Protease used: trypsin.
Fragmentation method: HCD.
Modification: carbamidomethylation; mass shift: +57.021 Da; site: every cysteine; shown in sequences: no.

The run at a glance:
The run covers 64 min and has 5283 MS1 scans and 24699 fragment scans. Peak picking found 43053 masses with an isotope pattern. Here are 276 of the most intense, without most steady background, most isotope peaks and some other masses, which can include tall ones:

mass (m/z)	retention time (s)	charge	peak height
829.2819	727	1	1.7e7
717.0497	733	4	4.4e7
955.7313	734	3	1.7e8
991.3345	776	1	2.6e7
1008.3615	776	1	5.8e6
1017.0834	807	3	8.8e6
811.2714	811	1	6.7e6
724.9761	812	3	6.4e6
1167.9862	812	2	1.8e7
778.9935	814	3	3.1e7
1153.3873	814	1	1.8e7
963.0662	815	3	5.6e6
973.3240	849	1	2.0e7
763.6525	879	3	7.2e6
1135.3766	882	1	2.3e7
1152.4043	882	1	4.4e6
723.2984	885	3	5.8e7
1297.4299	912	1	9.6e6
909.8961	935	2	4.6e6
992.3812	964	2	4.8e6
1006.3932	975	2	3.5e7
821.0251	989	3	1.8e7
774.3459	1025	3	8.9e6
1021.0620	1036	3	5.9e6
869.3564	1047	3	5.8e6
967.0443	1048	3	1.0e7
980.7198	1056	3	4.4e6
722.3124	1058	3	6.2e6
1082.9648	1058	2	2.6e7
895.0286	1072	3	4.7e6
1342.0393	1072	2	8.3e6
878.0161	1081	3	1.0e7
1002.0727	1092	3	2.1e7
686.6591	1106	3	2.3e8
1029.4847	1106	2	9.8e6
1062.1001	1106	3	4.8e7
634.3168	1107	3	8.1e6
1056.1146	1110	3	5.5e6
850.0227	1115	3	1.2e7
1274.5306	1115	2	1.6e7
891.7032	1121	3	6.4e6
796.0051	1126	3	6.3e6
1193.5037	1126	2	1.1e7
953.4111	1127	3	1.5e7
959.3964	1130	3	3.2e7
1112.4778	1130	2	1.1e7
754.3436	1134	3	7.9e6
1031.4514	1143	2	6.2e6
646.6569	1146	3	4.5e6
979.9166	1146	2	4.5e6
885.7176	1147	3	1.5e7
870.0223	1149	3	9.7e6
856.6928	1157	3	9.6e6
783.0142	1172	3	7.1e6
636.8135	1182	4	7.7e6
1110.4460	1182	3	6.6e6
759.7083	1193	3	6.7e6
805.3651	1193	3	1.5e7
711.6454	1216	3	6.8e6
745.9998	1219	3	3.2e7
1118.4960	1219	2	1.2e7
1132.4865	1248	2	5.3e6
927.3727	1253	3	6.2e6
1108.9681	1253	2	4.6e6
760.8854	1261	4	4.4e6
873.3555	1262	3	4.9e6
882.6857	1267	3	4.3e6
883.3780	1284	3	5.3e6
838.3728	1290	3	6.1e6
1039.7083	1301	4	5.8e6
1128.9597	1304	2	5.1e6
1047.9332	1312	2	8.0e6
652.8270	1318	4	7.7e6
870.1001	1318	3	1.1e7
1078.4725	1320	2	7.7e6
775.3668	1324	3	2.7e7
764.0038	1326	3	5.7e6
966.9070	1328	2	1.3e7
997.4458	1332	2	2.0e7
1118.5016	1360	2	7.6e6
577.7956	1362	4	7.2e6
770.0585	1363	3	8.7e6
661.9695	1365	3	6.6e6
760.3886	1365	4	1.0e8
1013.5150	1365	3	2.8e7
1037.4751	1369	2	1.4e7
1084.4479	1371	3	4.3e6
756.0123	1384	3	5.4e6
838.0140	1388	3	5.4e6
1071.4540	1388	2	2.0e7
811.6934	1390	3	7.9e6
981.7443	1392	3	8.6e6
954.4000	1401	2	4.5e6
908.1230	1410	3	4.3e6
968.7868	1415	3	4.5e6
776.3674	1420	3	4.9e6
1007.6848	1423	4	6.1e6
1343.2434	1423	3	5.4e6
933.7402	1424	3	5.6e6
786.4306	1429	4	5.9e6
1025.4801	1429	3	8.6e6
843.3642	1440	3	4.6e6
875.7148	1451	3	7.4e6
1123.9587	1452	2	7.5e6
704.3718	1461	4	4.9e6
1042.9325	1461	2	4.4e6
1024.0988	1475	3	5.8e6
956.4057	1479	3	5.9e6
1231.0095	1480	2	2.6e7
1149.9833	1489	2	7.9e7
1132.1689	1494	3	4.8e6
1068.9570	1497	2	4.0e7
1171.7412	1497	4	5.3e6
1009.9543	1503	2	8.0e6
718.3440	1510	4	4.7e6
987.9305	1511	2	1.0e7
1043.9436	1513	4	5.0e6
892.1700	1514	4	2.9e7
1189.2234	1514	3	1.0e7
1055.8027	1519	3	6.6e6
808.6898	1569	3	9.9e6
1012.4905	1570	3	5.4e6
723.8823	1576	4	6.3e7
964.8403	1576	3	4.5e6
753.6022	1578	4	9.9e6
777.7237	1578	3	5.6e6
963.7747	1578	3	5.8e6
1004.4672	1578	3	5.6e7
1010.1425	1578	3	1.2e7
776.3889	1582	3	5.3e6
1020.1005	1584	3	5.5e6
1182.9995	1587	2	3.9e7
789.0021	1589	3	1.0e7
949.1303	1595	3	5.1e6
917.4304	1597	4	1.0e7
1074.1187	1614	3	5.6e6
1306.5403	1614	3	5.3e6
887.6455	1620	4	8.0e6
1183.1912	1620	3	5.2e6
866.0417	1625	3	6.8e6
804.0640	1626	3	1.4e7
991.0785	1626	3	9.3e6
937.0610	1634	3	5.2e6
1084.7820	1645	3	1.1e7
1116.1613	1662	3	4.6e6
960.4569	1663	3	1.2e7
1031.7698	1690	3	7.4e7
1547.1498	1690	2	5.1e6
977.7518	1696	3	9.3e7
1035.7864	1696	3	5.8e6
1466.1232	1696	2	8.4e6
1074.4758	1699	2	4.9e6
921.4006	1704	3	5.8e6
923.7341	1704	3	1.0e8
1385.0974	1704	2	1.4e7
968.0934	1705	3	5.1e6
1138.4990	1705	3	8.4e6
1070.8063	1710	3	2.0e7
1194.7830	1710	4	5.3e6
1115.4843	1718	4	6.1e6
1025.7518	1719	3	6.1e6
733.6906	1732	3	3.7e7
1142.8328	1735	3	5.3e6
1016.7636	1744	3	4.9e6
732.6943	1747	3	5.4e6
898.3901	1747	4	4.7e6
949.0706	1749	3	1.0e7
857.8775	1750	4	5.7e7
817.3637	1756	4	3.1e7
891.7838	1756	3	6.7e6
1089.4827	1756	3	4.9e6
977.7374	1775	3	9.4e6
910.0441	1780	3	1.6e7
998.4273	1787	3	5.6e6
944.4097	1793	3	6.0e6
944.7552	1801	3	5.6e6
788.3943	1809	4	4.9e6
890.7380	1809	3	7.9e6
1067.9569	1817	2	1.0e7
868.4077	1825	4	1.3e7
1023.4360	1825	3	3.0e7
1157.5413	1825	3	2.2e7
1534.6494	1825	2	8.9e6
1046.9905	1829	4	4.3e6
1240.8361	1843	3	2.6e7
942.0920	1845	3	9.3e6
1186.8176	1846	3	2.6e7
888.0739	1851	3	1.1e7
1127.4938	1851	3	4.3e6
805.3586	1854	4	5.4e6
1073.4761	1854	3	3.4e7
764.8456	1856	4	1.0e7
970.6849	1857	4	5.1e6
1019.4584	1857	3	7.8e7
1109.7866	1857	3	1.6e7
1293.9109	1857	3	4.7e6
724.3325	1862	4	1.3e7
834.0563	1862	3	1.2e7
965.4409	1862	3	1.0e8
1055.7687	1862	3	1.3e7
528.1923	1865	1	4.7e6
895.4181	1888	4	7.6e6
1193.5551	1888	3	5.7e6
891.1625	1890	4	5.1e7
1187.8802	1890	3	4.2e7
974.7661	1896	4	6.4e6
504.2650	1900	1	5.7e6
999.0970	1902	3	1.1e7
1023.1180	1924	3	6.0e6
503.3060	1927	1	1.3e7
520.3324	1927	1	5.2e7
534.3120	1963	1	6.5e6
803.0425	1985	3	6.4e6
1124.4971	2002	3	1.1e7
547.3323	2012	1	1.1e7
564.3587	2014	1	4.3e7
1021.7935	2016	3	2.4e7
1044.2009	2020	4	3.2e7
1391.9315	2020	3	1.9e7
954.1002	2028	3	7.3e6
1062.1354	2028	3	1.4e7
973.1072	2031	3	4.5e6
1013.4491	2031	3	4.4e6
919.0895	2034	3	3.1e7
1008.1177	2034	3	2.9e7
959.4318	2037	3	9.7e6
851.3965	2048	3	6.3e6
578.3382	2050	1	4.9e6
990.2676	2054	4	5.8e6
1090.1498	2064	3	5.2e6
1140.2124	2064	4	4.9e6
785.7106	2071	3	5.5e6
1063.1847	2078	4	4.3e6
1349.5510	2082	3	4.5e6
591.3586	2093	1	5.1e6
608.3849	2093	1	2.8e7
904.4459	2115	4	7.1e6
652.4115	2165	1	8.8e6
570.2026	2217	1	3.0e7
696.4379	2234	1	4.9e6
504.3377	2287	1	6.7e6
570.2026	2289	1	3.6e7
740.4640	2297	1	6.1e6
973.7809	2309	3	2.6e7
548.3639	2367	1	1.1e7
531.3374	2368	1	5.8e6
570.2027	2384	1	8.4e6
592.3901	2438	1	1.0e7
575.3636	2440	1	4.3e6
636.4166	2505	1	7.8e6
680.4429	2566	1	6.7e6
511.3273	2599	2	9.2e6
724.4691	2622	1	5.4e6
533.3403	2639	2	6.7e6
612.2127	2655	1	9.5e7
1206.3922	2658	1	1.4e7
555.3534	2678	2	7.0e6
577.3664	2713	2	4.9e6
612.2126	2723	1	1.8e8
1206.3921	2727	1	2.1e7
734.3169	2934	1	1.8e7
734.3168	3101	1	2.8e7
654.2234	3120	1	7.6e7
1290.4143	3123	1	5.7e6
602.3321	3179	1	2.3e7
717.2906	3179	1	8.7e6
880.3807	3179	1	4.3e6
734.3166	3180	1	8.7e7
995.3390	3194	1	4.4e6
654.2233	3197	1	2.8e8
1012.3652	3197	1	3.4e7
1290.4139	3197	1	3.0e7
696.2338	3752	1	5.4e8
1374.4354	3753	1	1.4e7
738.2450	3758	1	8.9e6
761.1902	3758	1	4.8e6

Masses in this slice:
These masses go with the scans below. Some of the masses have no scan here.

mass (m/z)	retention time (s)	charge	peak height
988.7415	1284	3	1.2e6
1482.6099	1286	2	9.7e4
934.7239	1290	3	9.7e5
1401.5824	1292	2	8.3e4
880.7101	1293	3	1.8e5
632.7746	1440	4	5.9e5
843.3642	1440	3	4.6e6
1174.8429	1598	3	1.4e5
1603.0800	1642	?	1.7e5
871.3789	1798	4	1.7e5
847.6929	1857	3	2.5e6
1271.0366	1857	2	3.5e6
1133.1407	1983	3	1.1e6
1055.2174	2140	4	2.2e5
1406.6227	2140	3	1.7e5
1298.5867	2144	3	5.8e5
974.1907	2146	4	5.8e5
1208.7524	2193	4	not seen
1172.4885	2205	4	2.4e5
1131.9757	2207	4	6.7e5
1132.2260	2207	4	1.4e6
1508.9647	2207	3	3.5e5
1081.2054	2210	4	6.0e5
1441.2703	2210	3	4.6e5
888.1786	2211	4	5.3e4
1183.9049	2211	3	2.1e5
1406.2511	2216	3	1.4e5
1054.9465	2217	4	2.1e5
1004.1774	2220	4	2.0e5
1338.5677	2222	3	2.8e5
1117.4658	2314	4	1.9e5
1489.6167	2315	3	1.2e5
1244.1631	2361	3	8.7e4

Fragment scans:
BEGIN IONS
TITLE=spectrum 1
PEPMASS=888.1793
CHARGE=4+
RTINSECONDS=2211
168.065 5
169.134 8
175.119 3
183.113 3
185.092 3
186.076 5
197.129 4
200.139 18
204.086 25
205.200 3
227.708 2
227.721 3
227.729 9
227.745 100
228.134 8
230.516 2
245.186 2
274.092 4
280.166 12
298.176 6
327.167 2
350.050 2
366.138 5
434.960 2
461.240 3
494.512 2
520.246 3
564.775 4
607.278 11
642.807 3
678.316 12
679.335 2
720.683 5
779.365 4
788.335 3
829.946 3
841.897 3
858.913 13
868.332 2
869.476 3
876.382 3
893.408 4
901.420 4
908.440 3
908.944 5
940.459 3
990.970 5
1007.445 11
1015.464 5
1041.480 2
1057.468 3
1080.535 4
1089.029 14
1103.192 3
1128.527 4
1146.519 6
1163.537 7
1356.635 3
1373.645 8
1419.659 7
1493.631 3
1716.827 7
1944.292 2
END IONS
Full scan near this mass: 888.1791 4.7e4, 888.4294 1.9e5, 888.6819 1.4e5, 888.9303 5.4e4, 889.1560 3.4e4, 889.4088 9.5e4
Best candidate: NIPGFNNSGNISSAPVTYPSIGAQGVNNTASGSNSR
Confidence in the match: 0.90
Could also be: none found
Peaks accounted for:
* 175.12 = y1+
* 200.14 = a2+
* 228.13 = b2+
* 280.17 = int PVT-H2O
* 298.18 = int PVT
* 461.24 = int PVTY
* 520.25 = y5+
* 607.28 = y6+
* 678.32 = y7+
* 779.37 = y8+
* 858.91 = y18++
* 876.38 = y9-NH3+
* 893.41 = y9+
* 901.42 = b9+
* 940.46 = y19++
* 990.97 = y20++
* 1007.45 = y10+
* 1015.46 = b10+
* 1089.03 = y22++
* 1128.53 = b11+
* 1146.52 = y12-NH3+
* 1163.54 = y12+
* 1373.65 = b14+
* 1419.66 = y15+
* 1716.83 = y18+

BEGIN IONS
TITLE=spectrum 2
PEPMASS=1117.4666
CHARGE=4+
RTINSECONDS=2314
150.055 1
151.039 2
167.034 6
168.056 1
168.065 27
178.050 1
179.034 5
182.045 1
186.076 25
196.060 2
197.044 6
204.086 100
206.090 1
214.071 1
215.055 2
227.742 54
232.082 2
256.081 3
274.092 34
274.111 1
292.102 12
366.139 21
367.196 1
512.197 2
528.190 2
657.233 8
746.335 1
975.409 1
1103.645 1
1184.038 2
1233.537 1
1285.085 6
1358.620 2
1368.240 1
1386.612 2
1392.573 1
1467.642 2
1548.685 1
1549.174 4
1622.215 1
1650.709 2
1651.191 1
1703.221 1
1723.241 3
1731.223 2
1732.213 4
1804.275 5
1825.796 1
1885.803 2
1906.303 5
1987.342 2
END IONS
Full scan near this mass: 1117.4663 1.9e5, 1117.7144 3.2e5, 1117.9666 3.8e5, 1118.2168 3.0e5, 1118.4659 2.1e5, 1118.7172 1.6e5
Best candidate: FKLDWLGN[+2100.7615]CSGLNDESYGYK
Confidence in the match: 0.90
Could also be: none found
Peaks accounted for:
* 168.07 = HexNAc-2H2O oxonium
* 186.08 = HexNAc-H2O oxonium
* 204.09 = HexNAc oxonium
* 274.09 = NeuAc-H2O oxonium
* 292.10 = NeuAc oxonium
* 366.14 = HexHexNAc oxonium
* 367.20 = y3+
* 512.20 = HexHexNAcFuc oxonium
* 528.19 = Hex2HexNAc oxonium
* 657.23 = HexHexNAcNeuAc oxonium
* 746.34 = y6+
* 975.41 = y8+
* 1285.09 = Y1++
* 1386.61 = Y2++
* 1392.57 = y12+
* 1467.64 = Y3++
* 1548.69 = Y4++
* 1549.17 = Y4++ M+1

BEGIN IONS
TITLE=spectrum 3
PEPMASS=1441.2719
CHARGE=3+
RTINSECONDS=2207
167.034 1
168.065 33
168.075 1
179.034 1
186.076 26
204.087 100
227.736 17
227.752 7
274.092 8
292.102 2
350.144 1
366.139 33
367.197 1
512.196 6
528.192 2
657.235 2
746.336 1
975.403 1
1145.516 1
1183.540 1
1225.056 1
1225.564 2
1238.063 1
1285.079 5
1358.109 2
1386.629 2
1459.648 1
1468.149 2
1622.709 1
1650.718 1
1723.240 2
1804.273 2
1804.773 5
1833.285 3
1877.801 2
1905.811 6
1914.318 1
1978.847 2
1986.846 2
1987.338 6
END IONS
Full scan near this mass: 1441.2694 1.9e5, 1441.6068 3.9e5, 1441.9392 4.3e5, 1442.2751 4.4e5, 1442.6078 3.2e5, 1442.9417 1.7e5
Best candidate: FKLDWLGNCSGLNDESYGYK with an N-glycan of about 1956 Da, composition not settled
Confidence in the match: 0.90
Could also be: none found
Peaks accounted for:
* 168.07 = HexNAc-2H2O oxonium
* 186.08 = HexNAc-H2O oxonium
* 204.09 = HexNAc oxonium
* 366.14 = HexHexNAc oxonium
* 367.20 = y3+
* 512.20 = HexHexNAcFuc oxonium
* 528.19 = Hex2HexNAc oxonium
* 746.34 = y6+
* 975.40 = y8+
* 1145.52 = y10+
* 1183.54 = Y0++
* 1285.08 = Y1++
* 1358.11 = Y1+Fuc++
* 1386.63 = Y2++
* 1459.65 = Y2+Fuc++

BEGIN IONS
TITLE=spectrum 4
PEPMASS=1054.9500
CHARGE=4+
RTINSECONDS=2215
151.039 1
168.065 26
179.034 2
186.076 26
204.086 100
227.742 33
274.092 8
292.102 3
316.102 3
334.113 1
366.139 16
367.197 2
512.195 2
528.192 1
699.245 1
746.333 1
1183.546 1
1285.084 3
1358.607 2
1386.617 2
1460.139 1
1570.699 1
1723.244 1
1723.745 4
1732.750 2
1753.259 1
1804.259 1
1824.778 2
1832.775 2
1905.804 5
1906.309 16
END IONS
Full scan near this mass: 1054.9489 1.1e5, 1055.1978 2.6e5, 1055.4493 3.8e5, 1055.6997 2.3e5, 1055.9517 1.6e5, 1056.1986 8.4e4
Best candidate: unassigned

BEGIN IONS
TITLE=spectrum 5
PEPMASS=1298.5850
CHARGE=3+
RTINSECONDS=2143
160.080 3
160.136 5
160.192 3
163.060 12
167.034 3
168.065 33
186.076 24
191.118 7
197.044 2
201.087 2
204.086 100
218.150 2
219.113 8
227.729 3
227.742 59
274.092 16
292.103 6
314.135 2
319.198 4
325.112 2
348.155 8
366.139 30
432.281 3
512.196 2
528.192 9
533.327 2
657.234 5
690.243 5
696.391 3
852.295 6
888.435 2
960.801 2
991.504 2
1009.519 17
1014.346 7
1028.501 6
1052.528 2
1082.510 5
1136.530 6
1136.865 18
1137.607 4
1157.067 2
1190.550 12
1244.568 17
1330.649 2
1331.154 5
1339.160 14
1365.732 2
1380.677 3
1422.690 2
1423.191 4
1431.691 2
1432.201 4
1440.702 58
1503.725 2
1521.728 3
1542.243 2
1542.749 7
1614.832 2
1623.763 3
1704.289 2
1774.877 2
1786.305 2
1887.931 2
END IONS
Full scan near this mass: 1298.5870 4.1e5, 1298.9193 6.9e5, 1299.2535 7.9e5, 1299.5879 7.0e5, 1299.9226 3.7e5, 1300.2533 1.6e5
Best candidate: FAEINGSALCSYNIKPSEYTLTAK, glycosylated (about 1216 Da of glycan, composition uncertain)
Confidence in the match: 0.90
Could also be: none found
Peaks accounted for:
* 168.07 = HexNAc-2H2O oxonium
* 186.08 = HexNAc-H2O oxonium
* 191.12 = a2+
* 201.09 = int AE
* 204.09 = HexNAc oxonium
* 218.15 = y2+
* 219.11 = b2+
* 314.14 = int PSE
* 319.20 = y3+
* 348.16 = b3+
* 366.14 = HexHexNAc oxonium
* 432.28 = y4+
* 528.19 = Hex2HexNAc oxonium
* 533.33 = y5+
* 696.39 = y6+
* 960.80 = Y1+++
* 991.50 = y9-H2O+
* 1009.52 = y9+
* 1028.50 = Y2+++
* 1082.51 = Y3+++
* 1136.53 = Y4+++
* 1136.87 = Y4+++ M+1
* 1137.61 = y10+
* 1157.07 = y21-NH3++
* 1190.55 = Y5+++
* 1339.16 = Y0++
* 1440.70 = Y1++
* 1542.24 = Y2++
* 1542.75 = Y2++ M+1
* 1614.83 = y14+
* 1704.29 = Y4++
* 1774.88 = y15+
* 1887.93 = y16+

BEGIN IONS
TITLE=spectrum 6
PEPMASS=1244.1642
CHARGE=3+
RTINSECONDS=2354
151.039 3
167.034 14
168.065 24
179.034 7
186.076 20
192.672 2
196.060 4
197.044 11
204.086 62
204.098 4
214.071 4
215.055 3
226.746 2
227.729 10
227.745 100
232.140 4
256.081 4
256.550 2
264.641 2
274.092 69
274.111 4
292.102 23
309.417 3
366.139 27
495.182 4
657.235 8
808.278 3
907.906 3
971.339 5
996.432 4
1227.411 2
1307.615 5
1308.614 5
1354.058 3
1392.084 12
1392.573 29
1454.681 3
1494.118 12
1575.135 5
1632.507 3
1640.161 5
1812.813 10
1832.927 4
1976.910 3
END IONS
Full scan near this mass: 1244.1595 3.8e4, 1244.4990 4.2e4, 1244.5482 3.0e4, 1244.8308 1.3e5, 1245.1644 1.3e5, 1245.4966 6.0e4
Best candidate: unassigned

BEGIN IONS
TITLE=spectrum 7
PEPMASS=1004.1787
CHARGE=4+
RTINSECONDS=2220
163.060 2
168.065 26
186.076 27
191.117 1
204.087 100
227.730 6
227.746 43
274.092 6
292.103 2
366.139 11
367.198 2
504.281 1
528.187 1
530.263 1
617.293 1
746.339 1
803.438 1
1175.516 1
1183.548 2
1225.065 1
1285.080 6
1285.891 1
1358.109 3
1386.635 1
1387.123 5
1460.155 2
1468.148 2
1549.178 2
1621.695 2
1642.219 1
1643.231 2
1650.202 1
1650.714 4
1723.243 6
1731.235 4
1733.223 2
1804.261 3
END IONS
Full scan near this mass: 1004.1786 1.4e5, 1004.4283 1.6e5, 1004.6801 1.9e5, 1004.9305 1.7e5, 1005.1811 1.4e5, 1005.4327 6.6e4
Best candidate: FKLDWLGNCSGLNDESYGYK, glycosylated (about 1648 Da of glycan, composition uncertain)
Confidence in the match: 0.90
Could also be: none found
Peaks accounted for:
* 168.07 = HexNAc-2H2O oxonium
* 186.08 = HexNAc-H2O oxonium
* 204.09 = HexNAc oxonium
* 366.14 = HexHexNAc oxonium
* 367.20 = y3+
* 504.28 = b4+
* 528.19 = Hex2HexNAc oxonium
* 530.26 = y4+
* 617.29 = y5+
* 746.34 = y6+
* 803.44 = b6+
* 1183.55 = Y0++
* 1285.08 = Y1++
* 1358.11 = Y1+Fuc++
* 1386.64 = Y2++

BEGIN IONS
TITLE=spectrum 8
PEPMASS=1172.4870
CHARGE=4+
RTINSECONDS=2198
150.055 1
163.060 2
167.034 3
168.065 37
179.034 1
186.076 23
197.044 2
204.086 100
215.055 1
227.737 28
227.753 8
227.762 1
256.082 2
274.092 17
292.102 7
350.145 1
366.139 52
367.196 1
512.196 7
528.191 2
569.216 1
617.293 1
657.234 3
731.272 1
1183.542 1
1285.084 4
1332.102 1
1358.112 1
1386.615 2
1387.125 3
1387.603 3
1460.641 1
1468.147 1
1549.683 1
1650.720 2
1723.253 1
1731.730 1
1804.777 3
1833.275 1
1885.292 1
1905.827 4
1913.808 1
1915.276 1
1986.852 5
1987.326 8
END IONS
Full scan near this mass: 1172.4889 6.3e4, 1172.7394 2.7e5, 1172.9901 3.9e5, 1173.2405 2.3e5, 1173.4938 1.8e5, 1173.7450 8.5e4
Best candidate: no peptide assigned

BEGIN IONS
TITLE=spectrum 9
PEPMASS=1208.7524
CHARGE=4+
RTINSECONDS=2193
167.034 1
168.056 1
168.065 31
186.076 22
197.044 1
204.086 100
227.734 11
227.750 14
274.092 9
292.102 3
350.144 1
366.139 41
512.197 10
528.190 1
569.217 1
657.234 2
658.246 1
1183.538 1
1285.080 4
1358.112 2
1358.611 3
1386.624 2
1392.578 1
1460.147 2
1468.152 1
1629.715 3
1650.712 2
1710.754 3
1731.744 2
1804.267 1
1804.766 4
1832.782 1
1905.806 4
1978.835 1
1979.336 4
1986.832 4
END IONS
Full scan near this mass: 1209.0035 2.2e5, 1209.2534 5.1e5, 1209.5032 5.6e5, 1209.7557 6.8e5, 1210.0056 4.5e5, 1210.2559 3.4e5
Best candidate: none found

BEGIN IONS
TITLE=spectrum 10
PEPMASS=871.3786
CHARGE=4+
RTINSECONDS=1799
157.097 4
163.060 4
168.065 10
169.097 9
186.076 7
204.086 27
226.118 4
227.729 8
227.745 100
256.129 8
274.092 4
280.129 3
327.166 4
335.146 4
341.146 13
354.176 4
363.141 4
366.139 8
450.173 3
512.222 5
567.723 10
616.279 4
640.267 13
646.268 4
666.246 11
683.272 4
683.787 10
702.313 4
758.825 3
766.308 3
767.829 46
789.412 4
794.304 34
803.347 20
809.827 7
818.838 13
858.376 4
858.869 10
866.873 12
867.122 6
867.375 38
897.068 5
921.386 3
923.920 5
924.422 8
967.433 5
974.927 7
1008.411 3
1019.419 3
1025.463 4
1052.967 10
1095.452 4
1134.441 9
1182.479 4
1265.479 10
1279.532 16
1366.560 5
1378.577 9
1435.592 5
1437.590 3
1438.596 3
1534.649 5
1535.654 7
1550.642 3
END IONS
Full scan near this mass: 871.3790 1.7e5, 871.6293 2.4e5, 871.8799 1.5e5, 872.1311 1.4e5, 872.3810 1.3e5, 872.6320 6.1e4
Best candidate: AN[-17.0265]GHSTDQPQDMLGNSLQAPASPSSSTSSHCSSR
Confidence in the match: 0.65
Could also be: something unlisted 0.35
Peaks accounted for:
* 169.10 = int AP
* 226.12 = int QP
* 256.13 = int PAS
* 327.17 = int APAS
* 335.15 = a4+
* 341.15 = int DQP
* 354.18 = int QPQ
* 363.14 = b4+
* 450.17 = b5+
* 512.22 = y15+++
* 567.72 = b11++
* 616.28 = y18+++
* 640.27 = y12++
* 646.27 = y5+
* 666.25 = b7+
* 683.79 = y13++
* 702.31 = y21+++
* 758.83 = y15-H2O++
* 766.31 = b15-H2O++
* 767.83 = y15++
* 794.30 = b8+
* 803.35 = y16++
* 809.83 = b16-H2O++
* 818.84 = b16++
* 858.38 = y17-H2O++
* 858.87 = y17-NH3++
* 866.87 = precursor-H2O++++
* 867.12 = precursor-NH3++++
* 867.38 = y17++
* 897.07 = y26+++
* 921.39 = y8+
* 923.92 = y18++
* 924.42 = y18++ M+1
* 967.43 = y19++
* 974.93 = b19++
* 1008.41 = y9+
* 1019.42 = b10+
* 1052.97 = y21++
* 1095.45 = y10+
* 1134.44 = b11+
* 1182.48 = y11+
* 1265.48 = b12+
* 1279.53 = y12+
* 1366.56 = y13+
* 1378.58 = b13+
* 1435.59 = b14+
* 1437.59 = y14+
* 1438.60 = y14+ M+1
* 1534.65 = y15+
* 1535.65 = y15+ M+1

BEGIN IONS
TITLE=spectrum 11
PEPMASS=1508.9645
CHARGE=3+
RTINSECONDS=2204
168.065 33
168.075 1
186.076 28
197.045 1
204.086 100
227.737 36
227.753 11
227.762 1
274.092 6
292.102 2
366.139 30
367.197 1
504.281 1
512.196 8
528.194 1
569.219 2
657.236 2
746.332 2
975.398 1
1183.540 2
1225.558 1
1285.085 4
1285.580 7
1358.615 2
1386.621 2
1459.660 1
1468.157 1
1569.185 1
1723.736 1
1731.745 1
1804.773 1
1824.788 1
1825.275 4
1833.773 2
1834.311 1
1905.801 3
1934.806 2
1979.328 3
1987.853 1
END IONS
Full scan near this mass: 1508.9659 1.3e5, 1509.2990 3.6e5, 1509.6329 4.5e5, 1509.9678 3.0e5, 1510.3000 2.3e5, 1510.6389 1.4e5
Best candidate: FKLDWLGNCSGLNDESYGYK, glycosylated (about 2159 Da of glycan, composition uncertain)
Confidence in the match: 0.90
Could also be: none found
Peaks accounted for:
* 168.07 = HexNAc-2H2O oxonium
* 186.08 = HexNAc-H2O oxonium
* 204.09 = HexNAc oxonium
* 366.14 = HexHexNAc oxonium
* 367.20 = y3+
* 504.28 = b4+
* 512.20 = HexHexNAcFuc oxonium
* 528.19 = Hex2HexNAc oxonium
* 746.33 = y6+
* 975.40 = y8+
* 1183.54 = Y0++
* 1285.09 = Y1++
* 1285.58 = Y1++ M+1
* 1386.62 = Y2++
* 1459.66 = Y2+Fuc++
* 1731.75 = b15-H2O+

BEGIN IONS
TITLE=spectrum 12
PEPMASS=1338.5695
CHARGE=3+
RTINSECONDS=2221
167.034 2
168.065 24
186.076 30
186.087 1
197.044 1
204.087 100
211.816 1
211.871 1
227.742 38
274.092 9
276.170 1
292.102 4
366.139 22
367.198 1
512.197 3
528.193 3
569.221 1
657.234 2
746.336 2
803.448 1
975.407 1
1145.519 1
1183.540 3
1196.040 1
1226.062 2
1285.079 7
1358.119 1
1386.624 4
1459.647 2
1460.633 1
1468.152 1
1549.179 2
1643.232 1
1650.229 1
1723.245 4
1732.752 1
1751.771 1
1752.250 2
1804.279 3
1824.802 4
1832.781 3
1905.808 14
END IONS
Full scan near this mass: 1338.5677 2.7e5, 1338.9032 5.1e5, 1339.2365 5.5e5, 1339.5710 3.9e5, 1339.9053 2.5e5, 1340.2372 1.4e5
Best candidate: FKLDWLGNCSGLNDESYGYK, glycosylated (about 1648 Da of glycan, composition uncertain)
Confidence in the match: 0.90
Could also be: none found
Peaks accounted for:
* 168.07 = HexNAc-2H2O oxonium
* 186.08 = HexNAc-H2O oxonium
* 204.09 = HexNAc oxonium
* 276.17 = b2+
* 366.14 = HexHexNAc oxonium
* 367.20 = y3+
* 512.20 = HexHexNAcFuc oxonium
* 528.19 = Hex2HexNAc oxonium
* 746.34 = y6+
* 803.45 = b6+
* 975.41 = y8+
* 1145.52 = y10+
* 1183.54 = Y0++
* 1285.08 = Y1++
* 1358.12 = Y1+Fuc++
* 1386.62 = Y2++
* 1459.65 = Y2+Fuc++
* 1732.75 = b15-NH3+

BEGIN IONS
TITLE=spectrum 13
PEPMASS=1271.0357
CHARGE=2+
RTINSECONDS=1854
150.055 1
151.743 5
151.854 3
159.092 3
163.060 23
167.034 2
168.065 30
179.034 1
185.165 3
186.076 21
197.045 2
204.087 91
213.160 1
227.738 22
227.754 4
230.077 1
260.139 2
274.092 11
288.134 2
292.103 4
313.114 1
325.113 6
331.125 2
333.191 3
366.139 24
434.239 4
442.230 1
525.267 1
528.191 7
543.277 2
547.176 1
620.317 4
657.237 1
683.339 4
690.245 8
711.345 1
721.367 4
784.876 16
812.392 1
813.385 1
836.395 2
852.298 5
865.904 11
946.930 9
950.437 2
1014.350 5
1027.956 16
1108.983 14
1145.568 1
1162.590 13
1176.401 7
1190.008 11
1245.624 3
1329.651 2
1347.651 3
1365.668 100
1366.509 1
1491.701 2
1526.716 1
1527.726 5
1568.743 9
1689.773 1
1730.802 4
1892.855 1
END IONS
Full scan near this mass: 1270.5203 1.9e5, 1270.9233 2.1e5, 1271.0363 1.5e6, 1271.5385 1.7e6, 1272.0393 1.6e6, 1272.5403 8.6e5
Best candidate: VINDTWTWK plus an N-glycan near 1378 Da; its composition is open
Confidence in the match: 0.90
Could also be: none found
Peaks accounted for:
* 159.09 = imm W
* 168.07 = HexNAc-2H2O oxonium
* 185.17 = a2+
* 186.08 = HexNAc-H2O oxonium
* 204.09 = HexNAc oxonium
* 213.16 = b2+
* 230.08 = int ND
* 260.14 = int TW-CO
* 288.13 = int TW
* 313.11 = int NDT-H2O
* 331.13 = int NDT
* 333.19 = y2+
* 366.14 = HexHexNAc oxonium
* 434.24 = y3+
* 442.23 = b4+
* 525.27 = b5-H2O+
* 528.19 = Hex2HexNAc oxonium
* 543.28 = b5+
* 620.32 = y4+
* 683.34 = Y1++
* 711.35 = b6-H2O+
* 721.37 = y5+
* 784.88 = Y2++
* 812.39 = b7-H2O+
* 813.39 = b7-NH3+
* 836.40 = y6+
* 865.90 = Y3++
* 946.93 = Y4++
* 950.44 = y7+
* 1027.96 = Y5++
* 1162.59 = Y0+
* 1365.67 = Y1+
* 1568.74 = Y2+
* 1730.80 = Y3+
* 1892.86 = Y4+

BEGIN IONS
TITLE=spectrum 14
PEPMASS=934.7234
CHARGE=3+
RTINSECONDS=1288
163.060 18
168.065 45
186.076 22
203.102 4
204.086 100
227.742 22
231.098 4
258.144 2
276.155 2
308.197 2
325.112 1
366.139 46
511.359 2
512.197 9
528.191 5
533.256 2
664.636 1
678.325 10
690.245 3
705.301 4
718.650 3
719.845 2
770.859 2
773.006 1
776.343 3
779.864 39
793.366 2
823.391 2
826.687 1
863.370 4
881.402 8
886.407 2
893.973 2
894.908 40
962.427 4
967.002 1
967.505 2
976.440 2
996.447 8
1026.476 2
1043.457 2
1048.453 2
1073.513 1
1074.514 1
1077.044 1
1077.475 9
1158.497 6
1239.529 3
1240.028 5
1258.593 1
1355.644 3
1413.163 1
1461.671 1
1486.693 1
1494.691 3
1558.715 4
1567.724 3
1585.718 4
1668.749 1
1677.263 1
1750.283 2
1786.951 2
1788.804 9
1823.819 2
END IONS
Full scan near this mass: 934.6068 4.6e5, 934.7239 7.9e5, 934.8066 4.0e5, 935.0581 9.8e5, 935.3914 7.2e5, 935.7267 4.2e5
Best candidate: TEPPLNASAGDQEEK, glycosylated (about 1216 Da of glycan, composition uncertain)
Confidence in the match: 0.90
Could also be: none found
Peaks accounted for:
* 168.07 = HexNAc-2H2O oxonium
* 186.08 = HexNAc-H2O oxonium
* 203.10 = y3++
* 204.09 = HexNAc oxonium
* 231.10 = b2+
* 258.14 = y2-H2O+
* 276.16 = y2+
* 308.20 = int PPL
* 366.14 = HexHexNAc oxonium
* 528.19 = Hex2HexNAc oxonium
* 533.26 = y4+
* 664.64 = Y2+++
* 678.33 = y13++
* 705.30 = y6+
* 718.65 = Y3+++
* 776.34 = y7+
* 793.37 = b8-NH3+
* 826.69 = Y5+++
* 863.37 = y8+
* 894.91 = Y1++
* 996.45 = Y2++
* 1048.45 = y10+
* 1077.48 = Y3++
* 1158.50 = Y4++
* 1239.53 = Y5++
* 1240.03 = Y5++ M+1
* 1258.59 = y12+
* 1355.64 = y13+
* 1585.72 = Y0+
* 1788.80 = Y1+

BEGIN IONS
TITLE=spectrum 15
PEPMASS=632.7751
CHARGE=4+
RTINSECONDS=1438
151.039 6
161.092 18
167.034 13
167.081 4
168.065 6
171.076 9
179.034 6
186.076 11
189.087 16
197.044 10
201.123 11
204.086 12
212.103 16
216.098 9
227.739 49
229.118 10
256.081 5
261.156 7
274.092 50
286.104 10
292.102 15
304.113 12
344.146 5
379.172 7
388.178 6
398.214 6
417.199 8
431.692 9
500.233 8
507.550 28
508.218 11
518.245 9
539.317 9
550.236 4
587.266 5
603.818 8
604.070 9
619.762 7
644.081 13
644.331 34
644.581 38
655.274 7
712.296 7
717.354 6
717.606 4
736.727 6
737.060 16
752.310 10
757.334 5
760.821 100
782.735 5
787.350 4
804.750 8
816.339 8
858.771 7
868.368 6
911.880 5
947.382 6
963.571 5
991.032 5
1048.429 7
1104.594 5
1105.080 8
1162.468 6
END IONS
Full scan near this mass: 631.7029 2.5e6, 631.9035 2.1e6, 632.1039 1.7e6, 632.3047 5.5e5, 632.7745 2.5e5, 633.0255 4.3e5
Best candidate: TSDLTSTSSQPNFNTCTQCHNK
Confidence in the match: 0.99
Could also be: none found
Peaks accounted for:
* 161.09 = a2+
* 171.08 = b2-H2O+
* 189.09 = b2+
* 261.16 = y2+
* 286.10 = b3-H2O+
* 304.11 = b3+
* 398.21 = y3+
* 417.20 = b4+
* 500.23 = b5-H2O+
* 507.55 = y12+++
* 518.25 = b5+
* 550.24 = y13+++
* 587.27 = b6-H2O+
* 655.27 = y10++
* 712.30 = y11++
* 752.31 = y12-NH3++
* 760.82 = y12++
* 787.35 = y6+
* 816.34 = y13-NH3++
* 868.37 = y14++
* 911.88 = y15++
* 947.38 = y7+
* 1048.43 = y8+
* 1162.47 = y9+

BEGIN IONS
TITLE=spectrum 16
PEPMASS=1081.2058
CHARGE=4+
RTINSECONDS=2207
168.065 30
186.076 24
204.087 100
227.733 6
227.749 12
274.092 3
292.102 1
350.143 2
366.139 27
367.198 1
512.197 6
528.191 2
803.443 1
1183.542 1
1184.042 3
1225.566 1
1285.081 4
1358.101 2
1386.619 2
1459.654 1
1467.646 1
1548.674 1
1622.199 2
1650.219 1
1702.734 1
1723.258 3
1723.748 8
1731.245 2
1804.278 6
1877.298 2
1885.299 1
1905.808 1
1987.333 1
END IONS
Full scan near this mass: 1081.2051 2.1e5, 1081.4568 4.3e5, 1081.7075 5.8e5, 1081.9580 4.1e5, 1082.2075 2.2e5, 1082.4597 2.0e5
Best candidate: unidentified

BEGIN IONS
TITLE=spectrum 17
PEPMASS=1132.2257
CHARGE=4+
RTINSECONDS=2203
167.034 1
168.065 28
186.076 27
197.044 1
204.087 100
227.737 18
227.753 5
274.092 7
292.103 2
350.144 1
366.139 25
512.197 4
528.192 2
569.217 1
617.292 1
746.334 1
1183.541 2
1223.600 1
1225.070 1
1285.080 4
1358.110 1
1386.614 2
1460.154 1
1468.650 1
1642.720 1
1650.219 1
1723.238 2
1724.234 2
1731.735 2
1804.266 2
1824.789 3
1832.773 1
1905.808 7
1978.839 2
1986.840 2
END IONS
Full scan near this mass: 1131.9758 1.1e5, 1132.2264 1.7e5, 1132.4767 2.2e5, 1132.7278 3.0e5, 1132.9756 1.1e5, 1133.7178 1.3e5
Best candidate: no confident match

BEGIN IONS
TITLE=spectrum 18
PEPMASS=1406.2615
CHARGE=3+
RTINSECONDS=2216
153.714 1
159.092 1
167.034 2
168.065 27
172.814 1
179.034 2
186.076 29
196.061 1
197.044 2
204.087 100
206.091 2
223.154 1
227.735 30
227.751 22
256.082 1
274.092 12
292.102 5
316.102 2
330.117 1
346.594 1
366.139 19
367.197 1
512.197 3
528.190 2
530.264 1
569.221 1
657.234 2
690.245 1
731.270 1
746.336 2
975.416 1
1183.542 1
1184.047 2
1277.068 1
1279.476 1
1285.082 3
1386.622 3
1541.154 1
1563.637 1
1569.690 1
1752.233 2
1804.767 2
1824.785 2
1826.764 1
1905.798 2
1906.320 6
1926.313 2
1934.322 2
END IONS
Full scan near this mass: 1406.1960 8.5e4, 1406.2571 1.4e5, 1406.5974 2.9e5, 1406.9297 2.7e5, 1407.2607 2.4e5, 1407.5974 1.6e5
Best candidate: FKLDWLGNCSGLNDESYGYK, glycosylated (about 1851 Da of glycan, composition uncertain)
Confidence in the match: 0.90
Could also be: none found
Peaks accounted for:
* 159.09 = imm W
* 168.07 = HexNAc-2H2O oxonium
* 186.08 = HexNAc-H2O oxonium
* 204.09 = HexNAc oxonium
* 366.14 = HexHexNAc oxonium
* 367.20 = y3+
* 512.20 = HexHexNAcFuc oxonium
* 528.19 = Hex2HexNAc oxonium
* 530.26 = y4+
* 746.34 = y6+
* 975.42 = y8+
* 1183.54 = Y0++
* 1184.05 = Y0++ M+1
* 1285.08 = Y1++
* 1386.62 = Y2++
* 1563.64 = y14+

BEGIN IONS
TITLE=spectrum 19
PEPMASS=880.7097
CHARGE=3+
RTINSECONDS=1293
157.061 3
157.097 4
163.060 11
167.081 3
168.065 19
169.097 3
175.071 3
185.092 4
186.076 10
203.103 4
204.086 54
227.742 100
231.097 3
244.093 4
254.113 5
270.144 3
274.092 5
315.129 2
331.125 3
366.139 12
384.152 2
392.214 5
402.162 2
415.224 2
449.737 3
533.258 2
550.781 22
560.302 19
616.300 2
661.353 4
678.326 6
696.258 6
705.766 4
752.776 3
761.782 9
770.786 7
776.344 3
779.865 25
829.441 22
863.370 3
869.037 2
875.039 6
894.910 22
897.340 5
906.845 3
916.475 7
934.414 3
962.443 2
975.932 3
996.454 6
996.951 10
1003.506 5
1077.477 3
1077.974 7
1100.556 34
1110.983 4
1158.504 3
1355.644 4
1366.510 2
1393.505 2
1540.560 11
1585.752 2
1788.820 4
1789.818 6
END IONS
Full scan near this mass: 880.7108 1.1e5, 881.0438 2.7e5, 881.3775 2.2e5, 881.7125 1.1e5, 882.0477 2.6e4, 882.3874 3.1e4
Best candidate: TEPPLN[+1054.3700]ASAGDQEEK
Confidence in the match: 0.90
Could also be: none found
Peaks accounted for:
* 168.07 = HexNAc-2H2O oxonium
* 186.08 = HexNAc-H2O oxonium
* 203.10 = y3++
* 204.09 = HexNAc oxonium
* 231.10 = b2+
* 244.09 = int AGD
* 331.13 = int SAGD
* 366.14 = HexHexNAc oxonium
* 533.26 = y4+
* 678.33 = y13++
* 776.34 = y7+
* 863.37 = y8+
* 894.91 = Y1++
* 934.41 = y9+
* 996.45 = Y2++
* 996.95 = Y2++ M+1
* 1077.48 = Y3++
* 1077.97 = Y3++ M+1
* 1158.50 = Y4++
* 1355.64 = y13+
* 1788.82 = Y1+
* 1789.82 = Y1+ M+1

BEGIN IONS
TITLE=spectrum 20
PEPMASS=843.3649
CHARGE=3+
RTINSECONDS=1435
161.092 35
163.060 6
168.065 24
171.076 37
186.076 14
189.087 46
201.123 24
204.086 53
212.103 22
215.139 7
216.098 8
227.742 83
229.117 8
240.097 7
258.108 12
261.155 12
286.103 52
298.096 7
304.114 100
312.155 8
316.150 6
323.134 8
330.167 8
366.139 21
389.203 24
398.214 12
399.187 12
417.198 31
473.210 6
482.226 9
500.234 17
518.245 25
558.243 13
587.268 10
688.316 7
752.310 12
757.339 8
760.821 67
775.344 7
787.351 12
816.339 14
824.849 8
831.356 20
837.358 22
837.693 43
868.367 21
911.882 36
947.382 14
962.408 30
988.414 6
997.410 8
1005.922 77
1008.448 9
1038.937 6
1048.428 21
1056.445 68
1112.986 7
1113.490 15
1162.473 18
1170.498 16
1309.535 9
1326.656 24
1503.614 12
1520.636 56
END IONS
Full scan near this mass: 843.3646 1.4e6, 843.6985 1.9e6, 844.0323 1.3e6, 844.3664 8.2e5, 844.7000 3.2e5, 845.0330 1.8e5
The same neutral mass as scan 15, in a different charge state and at about the same time. Shared peaks include scan 15's y3+, y6+, y7+, y8+, y9+, y12++, y14++ and y15++.
Best candidate: TSDLTSTSSQPNFNTCTQCHNK
Confidence in the match: 0.99
Could also be: none found
Peaks accounted for:
* 161.09 = a2+
* 171.08 = b2-H2O+
* 189.09 = b2+
* 201.12 = int DL-CO
* 212.10 = int PN
* 215.14 = int LT
* 216.10 = int SQ
* 229.12 = int DL
* 261.16 = y2+
* 286.10 = b3-H2O+
* 298.10 = int CH
* 304.11 = b3+
* 312.16 = int DLT-H2O
* 316.15 = int SDL
* 330.17 = int DLT
* 389.20 = a4+
* 398.21 = y3+
* 399.19 = b4-H2O+
* 417.20 = b4+
* 473.21 = int PNFN
* 500.23 = b5-H2O+
* 518.25 = b5+
* 558.24 = y4+
* 587.27 = b6-H2O+
* 688.32 = b7-H2O+
* 752.31 = y12-NH3++
* 760.82 = y12++
* 775.34 = b8-H2O+
* 787.35 = y6+
* 816.34 = y13-NH3++
* 824.85 = y13++
* 837.36 = precursor-H2O+++
* 837.69 = precursor-NH3+++
* 868.37 = y14++
* 911.88 = y15++
* 947.38 = y7+
* 962.41 = y16++
* 997.41 = y17-NH3++
* 1005.92 = y17++
* 1008.45 = b10+
* 1048.43 = y8+
* 1056.45 = y18++
* 1112.99 = y19++
* 1113.49 = y19++ M+1
* 1162.47 = y9+
* 1170.50 = y20++
* 1309.54 = y10+
* 1503.61 = y12-NH3+
* 1520.64 = y12+

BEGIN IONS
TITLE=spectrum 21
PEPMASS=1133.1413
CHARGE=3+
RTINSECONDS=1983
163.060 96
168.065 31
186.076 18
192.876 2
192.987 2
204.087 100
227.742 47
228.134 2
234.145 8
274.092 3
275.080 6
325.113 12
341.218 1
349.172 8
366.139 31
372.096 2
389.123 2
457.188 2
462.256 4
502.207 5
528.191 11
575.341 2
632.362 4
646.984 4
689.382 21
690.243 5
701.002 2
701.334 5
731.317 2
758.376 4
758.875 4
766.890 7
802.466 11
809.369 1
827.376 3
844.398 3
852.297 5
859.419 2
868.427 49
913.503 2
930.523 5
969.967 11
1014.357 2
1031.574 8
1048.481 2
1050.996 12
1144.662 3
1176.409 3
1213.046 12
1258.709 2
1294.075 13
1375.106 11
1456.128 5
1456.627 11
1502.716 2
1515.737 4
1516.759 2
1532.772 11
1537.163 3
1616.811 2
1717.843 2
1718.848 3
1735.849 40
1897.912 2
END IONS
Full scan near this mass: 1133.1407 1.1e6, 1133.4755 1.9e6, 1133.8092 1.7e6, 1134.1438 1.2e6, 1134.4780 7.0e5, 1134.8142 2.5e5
Best candidate: NCNLTQIGGLIDSK with an N-glycan of about 1865 Da, composition not settled
Confidence in the match: 0.90
Could also be: none found
Peaks accounted for:
* 168.07 = HexNAc-2H2O oxonium
* 186.08 = HexNAc-H2O oxonium
* 204.09 = HexNAc oxonium
* 228.13 = int NL
* 234.15 = y2+
* 275.08 = b2+
* 341.22 = int IGGL
* 349.17 = y3+
* 366.14 = HexHexNAc oxonium
* 372.10 = b3-NH3+
* 389.12 = b3+
* 462.26 = y4+
* 502.21 = b4+
* 528.19 = Hex2HexNAc oxonium
* 575.34 = y5+
* 632.36 = y6+
* 646.98 = Y2+++
* 689.38 = y7+
* 701.00 = Y3+++
* 731.32 = b6+
* 766.89 = Y0++
* 802.47 = y8+
* 827.38 = b7-NH3+
* 844.40 = b7+
* 868.43 = Y1++
* 913.50 = y9-NH3+
* 930.52 = y9+
* 969.97 = Y2++
* 1031.57 = y10+
* 1051.00 = Y3++
* 1144.66 = y11+
* 1213.05 = Y5++
* 1258.71 = y12+
* 1532.77 = Y0+
* 1735.85 = Y1+

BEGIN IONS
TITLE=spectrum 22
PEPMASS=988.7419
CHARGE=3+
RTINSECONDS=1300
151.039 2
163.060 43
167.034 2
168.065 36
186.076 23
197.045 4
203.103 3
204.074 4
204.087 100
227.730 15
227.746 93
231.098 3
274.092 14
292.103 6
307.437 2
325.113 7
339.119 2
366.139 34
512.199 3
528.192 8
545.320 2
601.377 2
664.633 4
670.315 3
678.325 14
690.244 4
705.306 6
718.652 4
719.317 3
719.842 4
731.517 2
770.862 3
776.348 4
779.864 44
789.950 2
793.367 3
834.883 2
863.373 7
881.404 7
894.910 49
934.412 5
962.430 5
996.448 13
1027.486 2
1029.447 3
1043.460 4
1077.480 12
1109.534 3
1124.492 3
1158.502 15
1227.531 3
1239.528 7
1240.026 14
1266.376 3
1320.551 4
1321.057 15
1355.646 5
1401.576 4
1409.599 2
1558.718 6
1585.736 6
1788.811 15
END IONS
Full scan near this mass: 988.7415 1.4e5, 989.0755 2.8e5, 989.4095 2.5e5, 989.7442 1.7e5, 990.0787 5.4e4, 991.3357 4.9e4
Best candidate: TEPPLNASAGDQEEK carrying about 1378 Da of N-glycan of unsettled composition
Confidence in the match: 0.90
Could also be: none found
Peaks accounted for:
* 168.07 = HexNAc-2H2O oxonium
* 186.08 = HexNAc-H2O oxonium
* 203.10 = y3++
* 204.09 = HexNAc oxonium
* 231.10 = b2+
* 366.14 = HexHexNAc oxonium
* 528.19 = Hex2HexNAc oxonium
* 664.63 = Y2+++
* 678.33 = y13++
* 705.31 = y6+
* 718.65 = Y3+++
* 776.35 = y7+
* 793.37 = b8-NH3+
* 863.37 = y8+
* 894.91 = Y1++
* 934.41 = y9+
* 996.45 = Y2++
* 1077.48 = Y3++
* 1158.50 = Y4++
* 1239.53 = Y5++
* 1240.03 = Y5++ M+1
* 1355.65 = y13+
* 1585.74 = Y0+
* 1788.81 = Y1+

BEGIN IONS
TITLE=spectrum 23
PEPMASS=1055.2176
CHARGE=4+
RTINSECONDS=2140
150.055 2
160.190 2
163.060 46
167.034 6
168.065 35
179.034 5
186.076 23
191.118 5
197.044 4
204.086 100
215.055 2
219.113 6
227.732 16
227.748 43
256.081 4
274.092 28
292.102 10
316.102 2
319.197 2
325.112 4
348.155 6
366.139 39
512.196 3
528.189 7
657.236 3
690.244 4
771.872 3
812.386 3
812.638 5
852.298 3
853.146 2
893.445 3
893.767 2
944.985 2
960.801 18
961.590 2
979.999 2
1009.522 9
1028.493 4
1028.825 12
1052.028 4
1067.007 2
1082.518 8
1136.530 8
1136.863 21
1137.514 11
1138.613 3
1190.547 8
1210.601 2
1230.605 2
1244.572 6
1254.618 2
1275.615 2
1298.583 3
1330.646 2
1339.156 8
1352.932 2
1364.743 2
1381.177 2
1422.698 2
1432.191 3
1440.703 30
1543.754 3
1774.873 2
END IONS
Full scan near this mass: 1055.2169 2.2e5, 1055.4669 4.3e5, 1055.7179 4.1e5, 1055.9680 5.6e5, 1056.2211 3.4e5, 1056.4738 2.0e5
Best candidate: FAEINGSALCSYNIKPSEYTLTAK carrying about 1541 Da of N-glycan of unsettled composition
Confidence in the match: 0.90
Could also be: none found
Peaks accounted for:
* 168.07 = HexNAc-2H2O oxonium
* 186.08 = HexNAc-H2O oxonium
* 191.12 = a2+
* 204.09 = HexNAc oxonium
* 219.11 = b2+
* 319.20 = y3+
* 348.16 = b3+
* 366.14 = HexHexNAc oxonium
* 528.19 = Hex2HexNAc oxonium
* 960.80 = Y1+++
* 980.00 = y17++
* 1009.52 = y9+
* 1028.49 = Y2+++
* 1028.83 = Y2+++ M+1
* 1052.03 = y19++
* 1082.52 = Y3+++
* 1136.53 = Y4+++
* 1136.86 = Y4+++ M+1
* 1190.55 = Y5+++
* 1230.61 = b22++
* 1339.16 = Y0++
* 1364.74 = y12+
* 1440.70 = Y1++
* 1774.87 = y15+

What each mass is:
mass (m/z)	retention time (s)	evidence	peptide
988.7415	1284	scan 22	TEPPLNASAGDQEEK plus an N-glycan near 1378 Da; its composition is open
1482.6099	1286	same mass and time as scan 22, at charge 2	TEPPLNASAGDQEEK plus an N-glycan near 1378 Da; its composition is open
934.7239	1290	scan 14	TEPPLNASAGDQEEK carrying about 1216 Da of N-glycan of unsettled composition
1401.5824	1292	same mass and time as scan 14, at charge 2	TEPPLNASAGDQEEK carrying about 1216 Da of N-glycan of unsettled composition
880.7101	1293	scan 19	TEPPLN[+1054.3700]ASAGDQEEK
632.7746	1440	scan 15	TSDLTSTSSQPNFNTCTQCHNK
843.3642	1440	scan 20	TSDLTSTSSQPNFNTCTQCHNK
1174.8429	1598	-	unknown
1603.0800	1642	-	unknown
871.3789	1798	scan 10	AN[-17.0265]GHSTDQPQDMLGNSLQAPASPSSSTSSHCSSR (uncertain)
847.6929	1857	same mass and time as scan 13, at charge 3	VINDTWTWK carrying about 1378 Da of N-glycan of unsettled composition
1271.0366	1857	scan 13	VINDTWTWK plus an N-glycan near 1378 Da; its composition is open
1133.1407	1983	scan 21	NCNLTQIGGLIDSK carrying about 1865 Da of N-glycan of unsettled composition
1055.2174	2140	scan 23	FAEINGSALCSYNIKPSEYTLTAK, glycosylated (about 1541 Da of glycan, composition uncertain)
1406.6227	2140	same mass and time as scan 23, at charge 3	FAEINGSALCSYNIKPSEYTLTAK, glycosylated (about 1541 Da of glycan, composition uncertain)
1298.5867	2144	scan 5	FAEINGSALCSYNIKPSEYTLTAK, glycosylated (about 1216 Da of glycan, composition uncertain)
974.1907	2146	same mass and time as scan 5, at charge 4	FAEINGSALCSYNIKPSEYTLTAK carrying about 1216 Da of N-glycan of unsettled composition
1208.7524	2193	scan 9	unknown
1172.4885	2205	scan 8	unknown
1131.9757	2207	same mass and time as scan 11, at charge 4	FKLDWLGNCSGLNDESYGYK plus an N-glycan near 2159 Da; its composition is open
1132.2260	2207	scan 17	unknown
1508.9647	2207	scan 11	FKLDWLGNCSGLNDESYGYK carrying about 2159 Da of N-glycan of unsettled composition
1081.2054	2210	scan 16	unknown
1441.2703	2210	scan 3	FKLDWLGNCSGLNDESYGYK with an N-glycan of about 1956 Da, composition not settled
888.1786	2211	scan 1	NIPGFNNSGNISSAPVTYPSIGAQGVNNTASGSNSR
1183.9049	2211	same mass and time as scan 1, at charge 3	NIPGFNNSGNISSAPVTYPSIGAQGVNNTASGSNSR
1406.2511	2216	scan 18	FKLDWLGNCSGLNDESYGYK plus an N-glycan near 1851 Da; its composition is open
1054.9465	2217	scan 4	unknown
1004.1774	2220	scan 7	FKLDWLGNCSGLNDESYGYK plus an N-glycan near 1648 Da; its composition is open
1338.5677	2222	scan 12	FKLDWLGNCSGLNDESYGYK with an N-glycan of about 1648 Da, composition not settled
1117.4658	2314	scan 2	FKLDWLGN[+2100.7615]CSGLNDESYGYK
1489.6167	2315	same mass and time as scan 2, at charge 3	FKLDWLGN[+2100.7615]CSGLNDESYGYK
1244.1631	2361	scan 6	unknown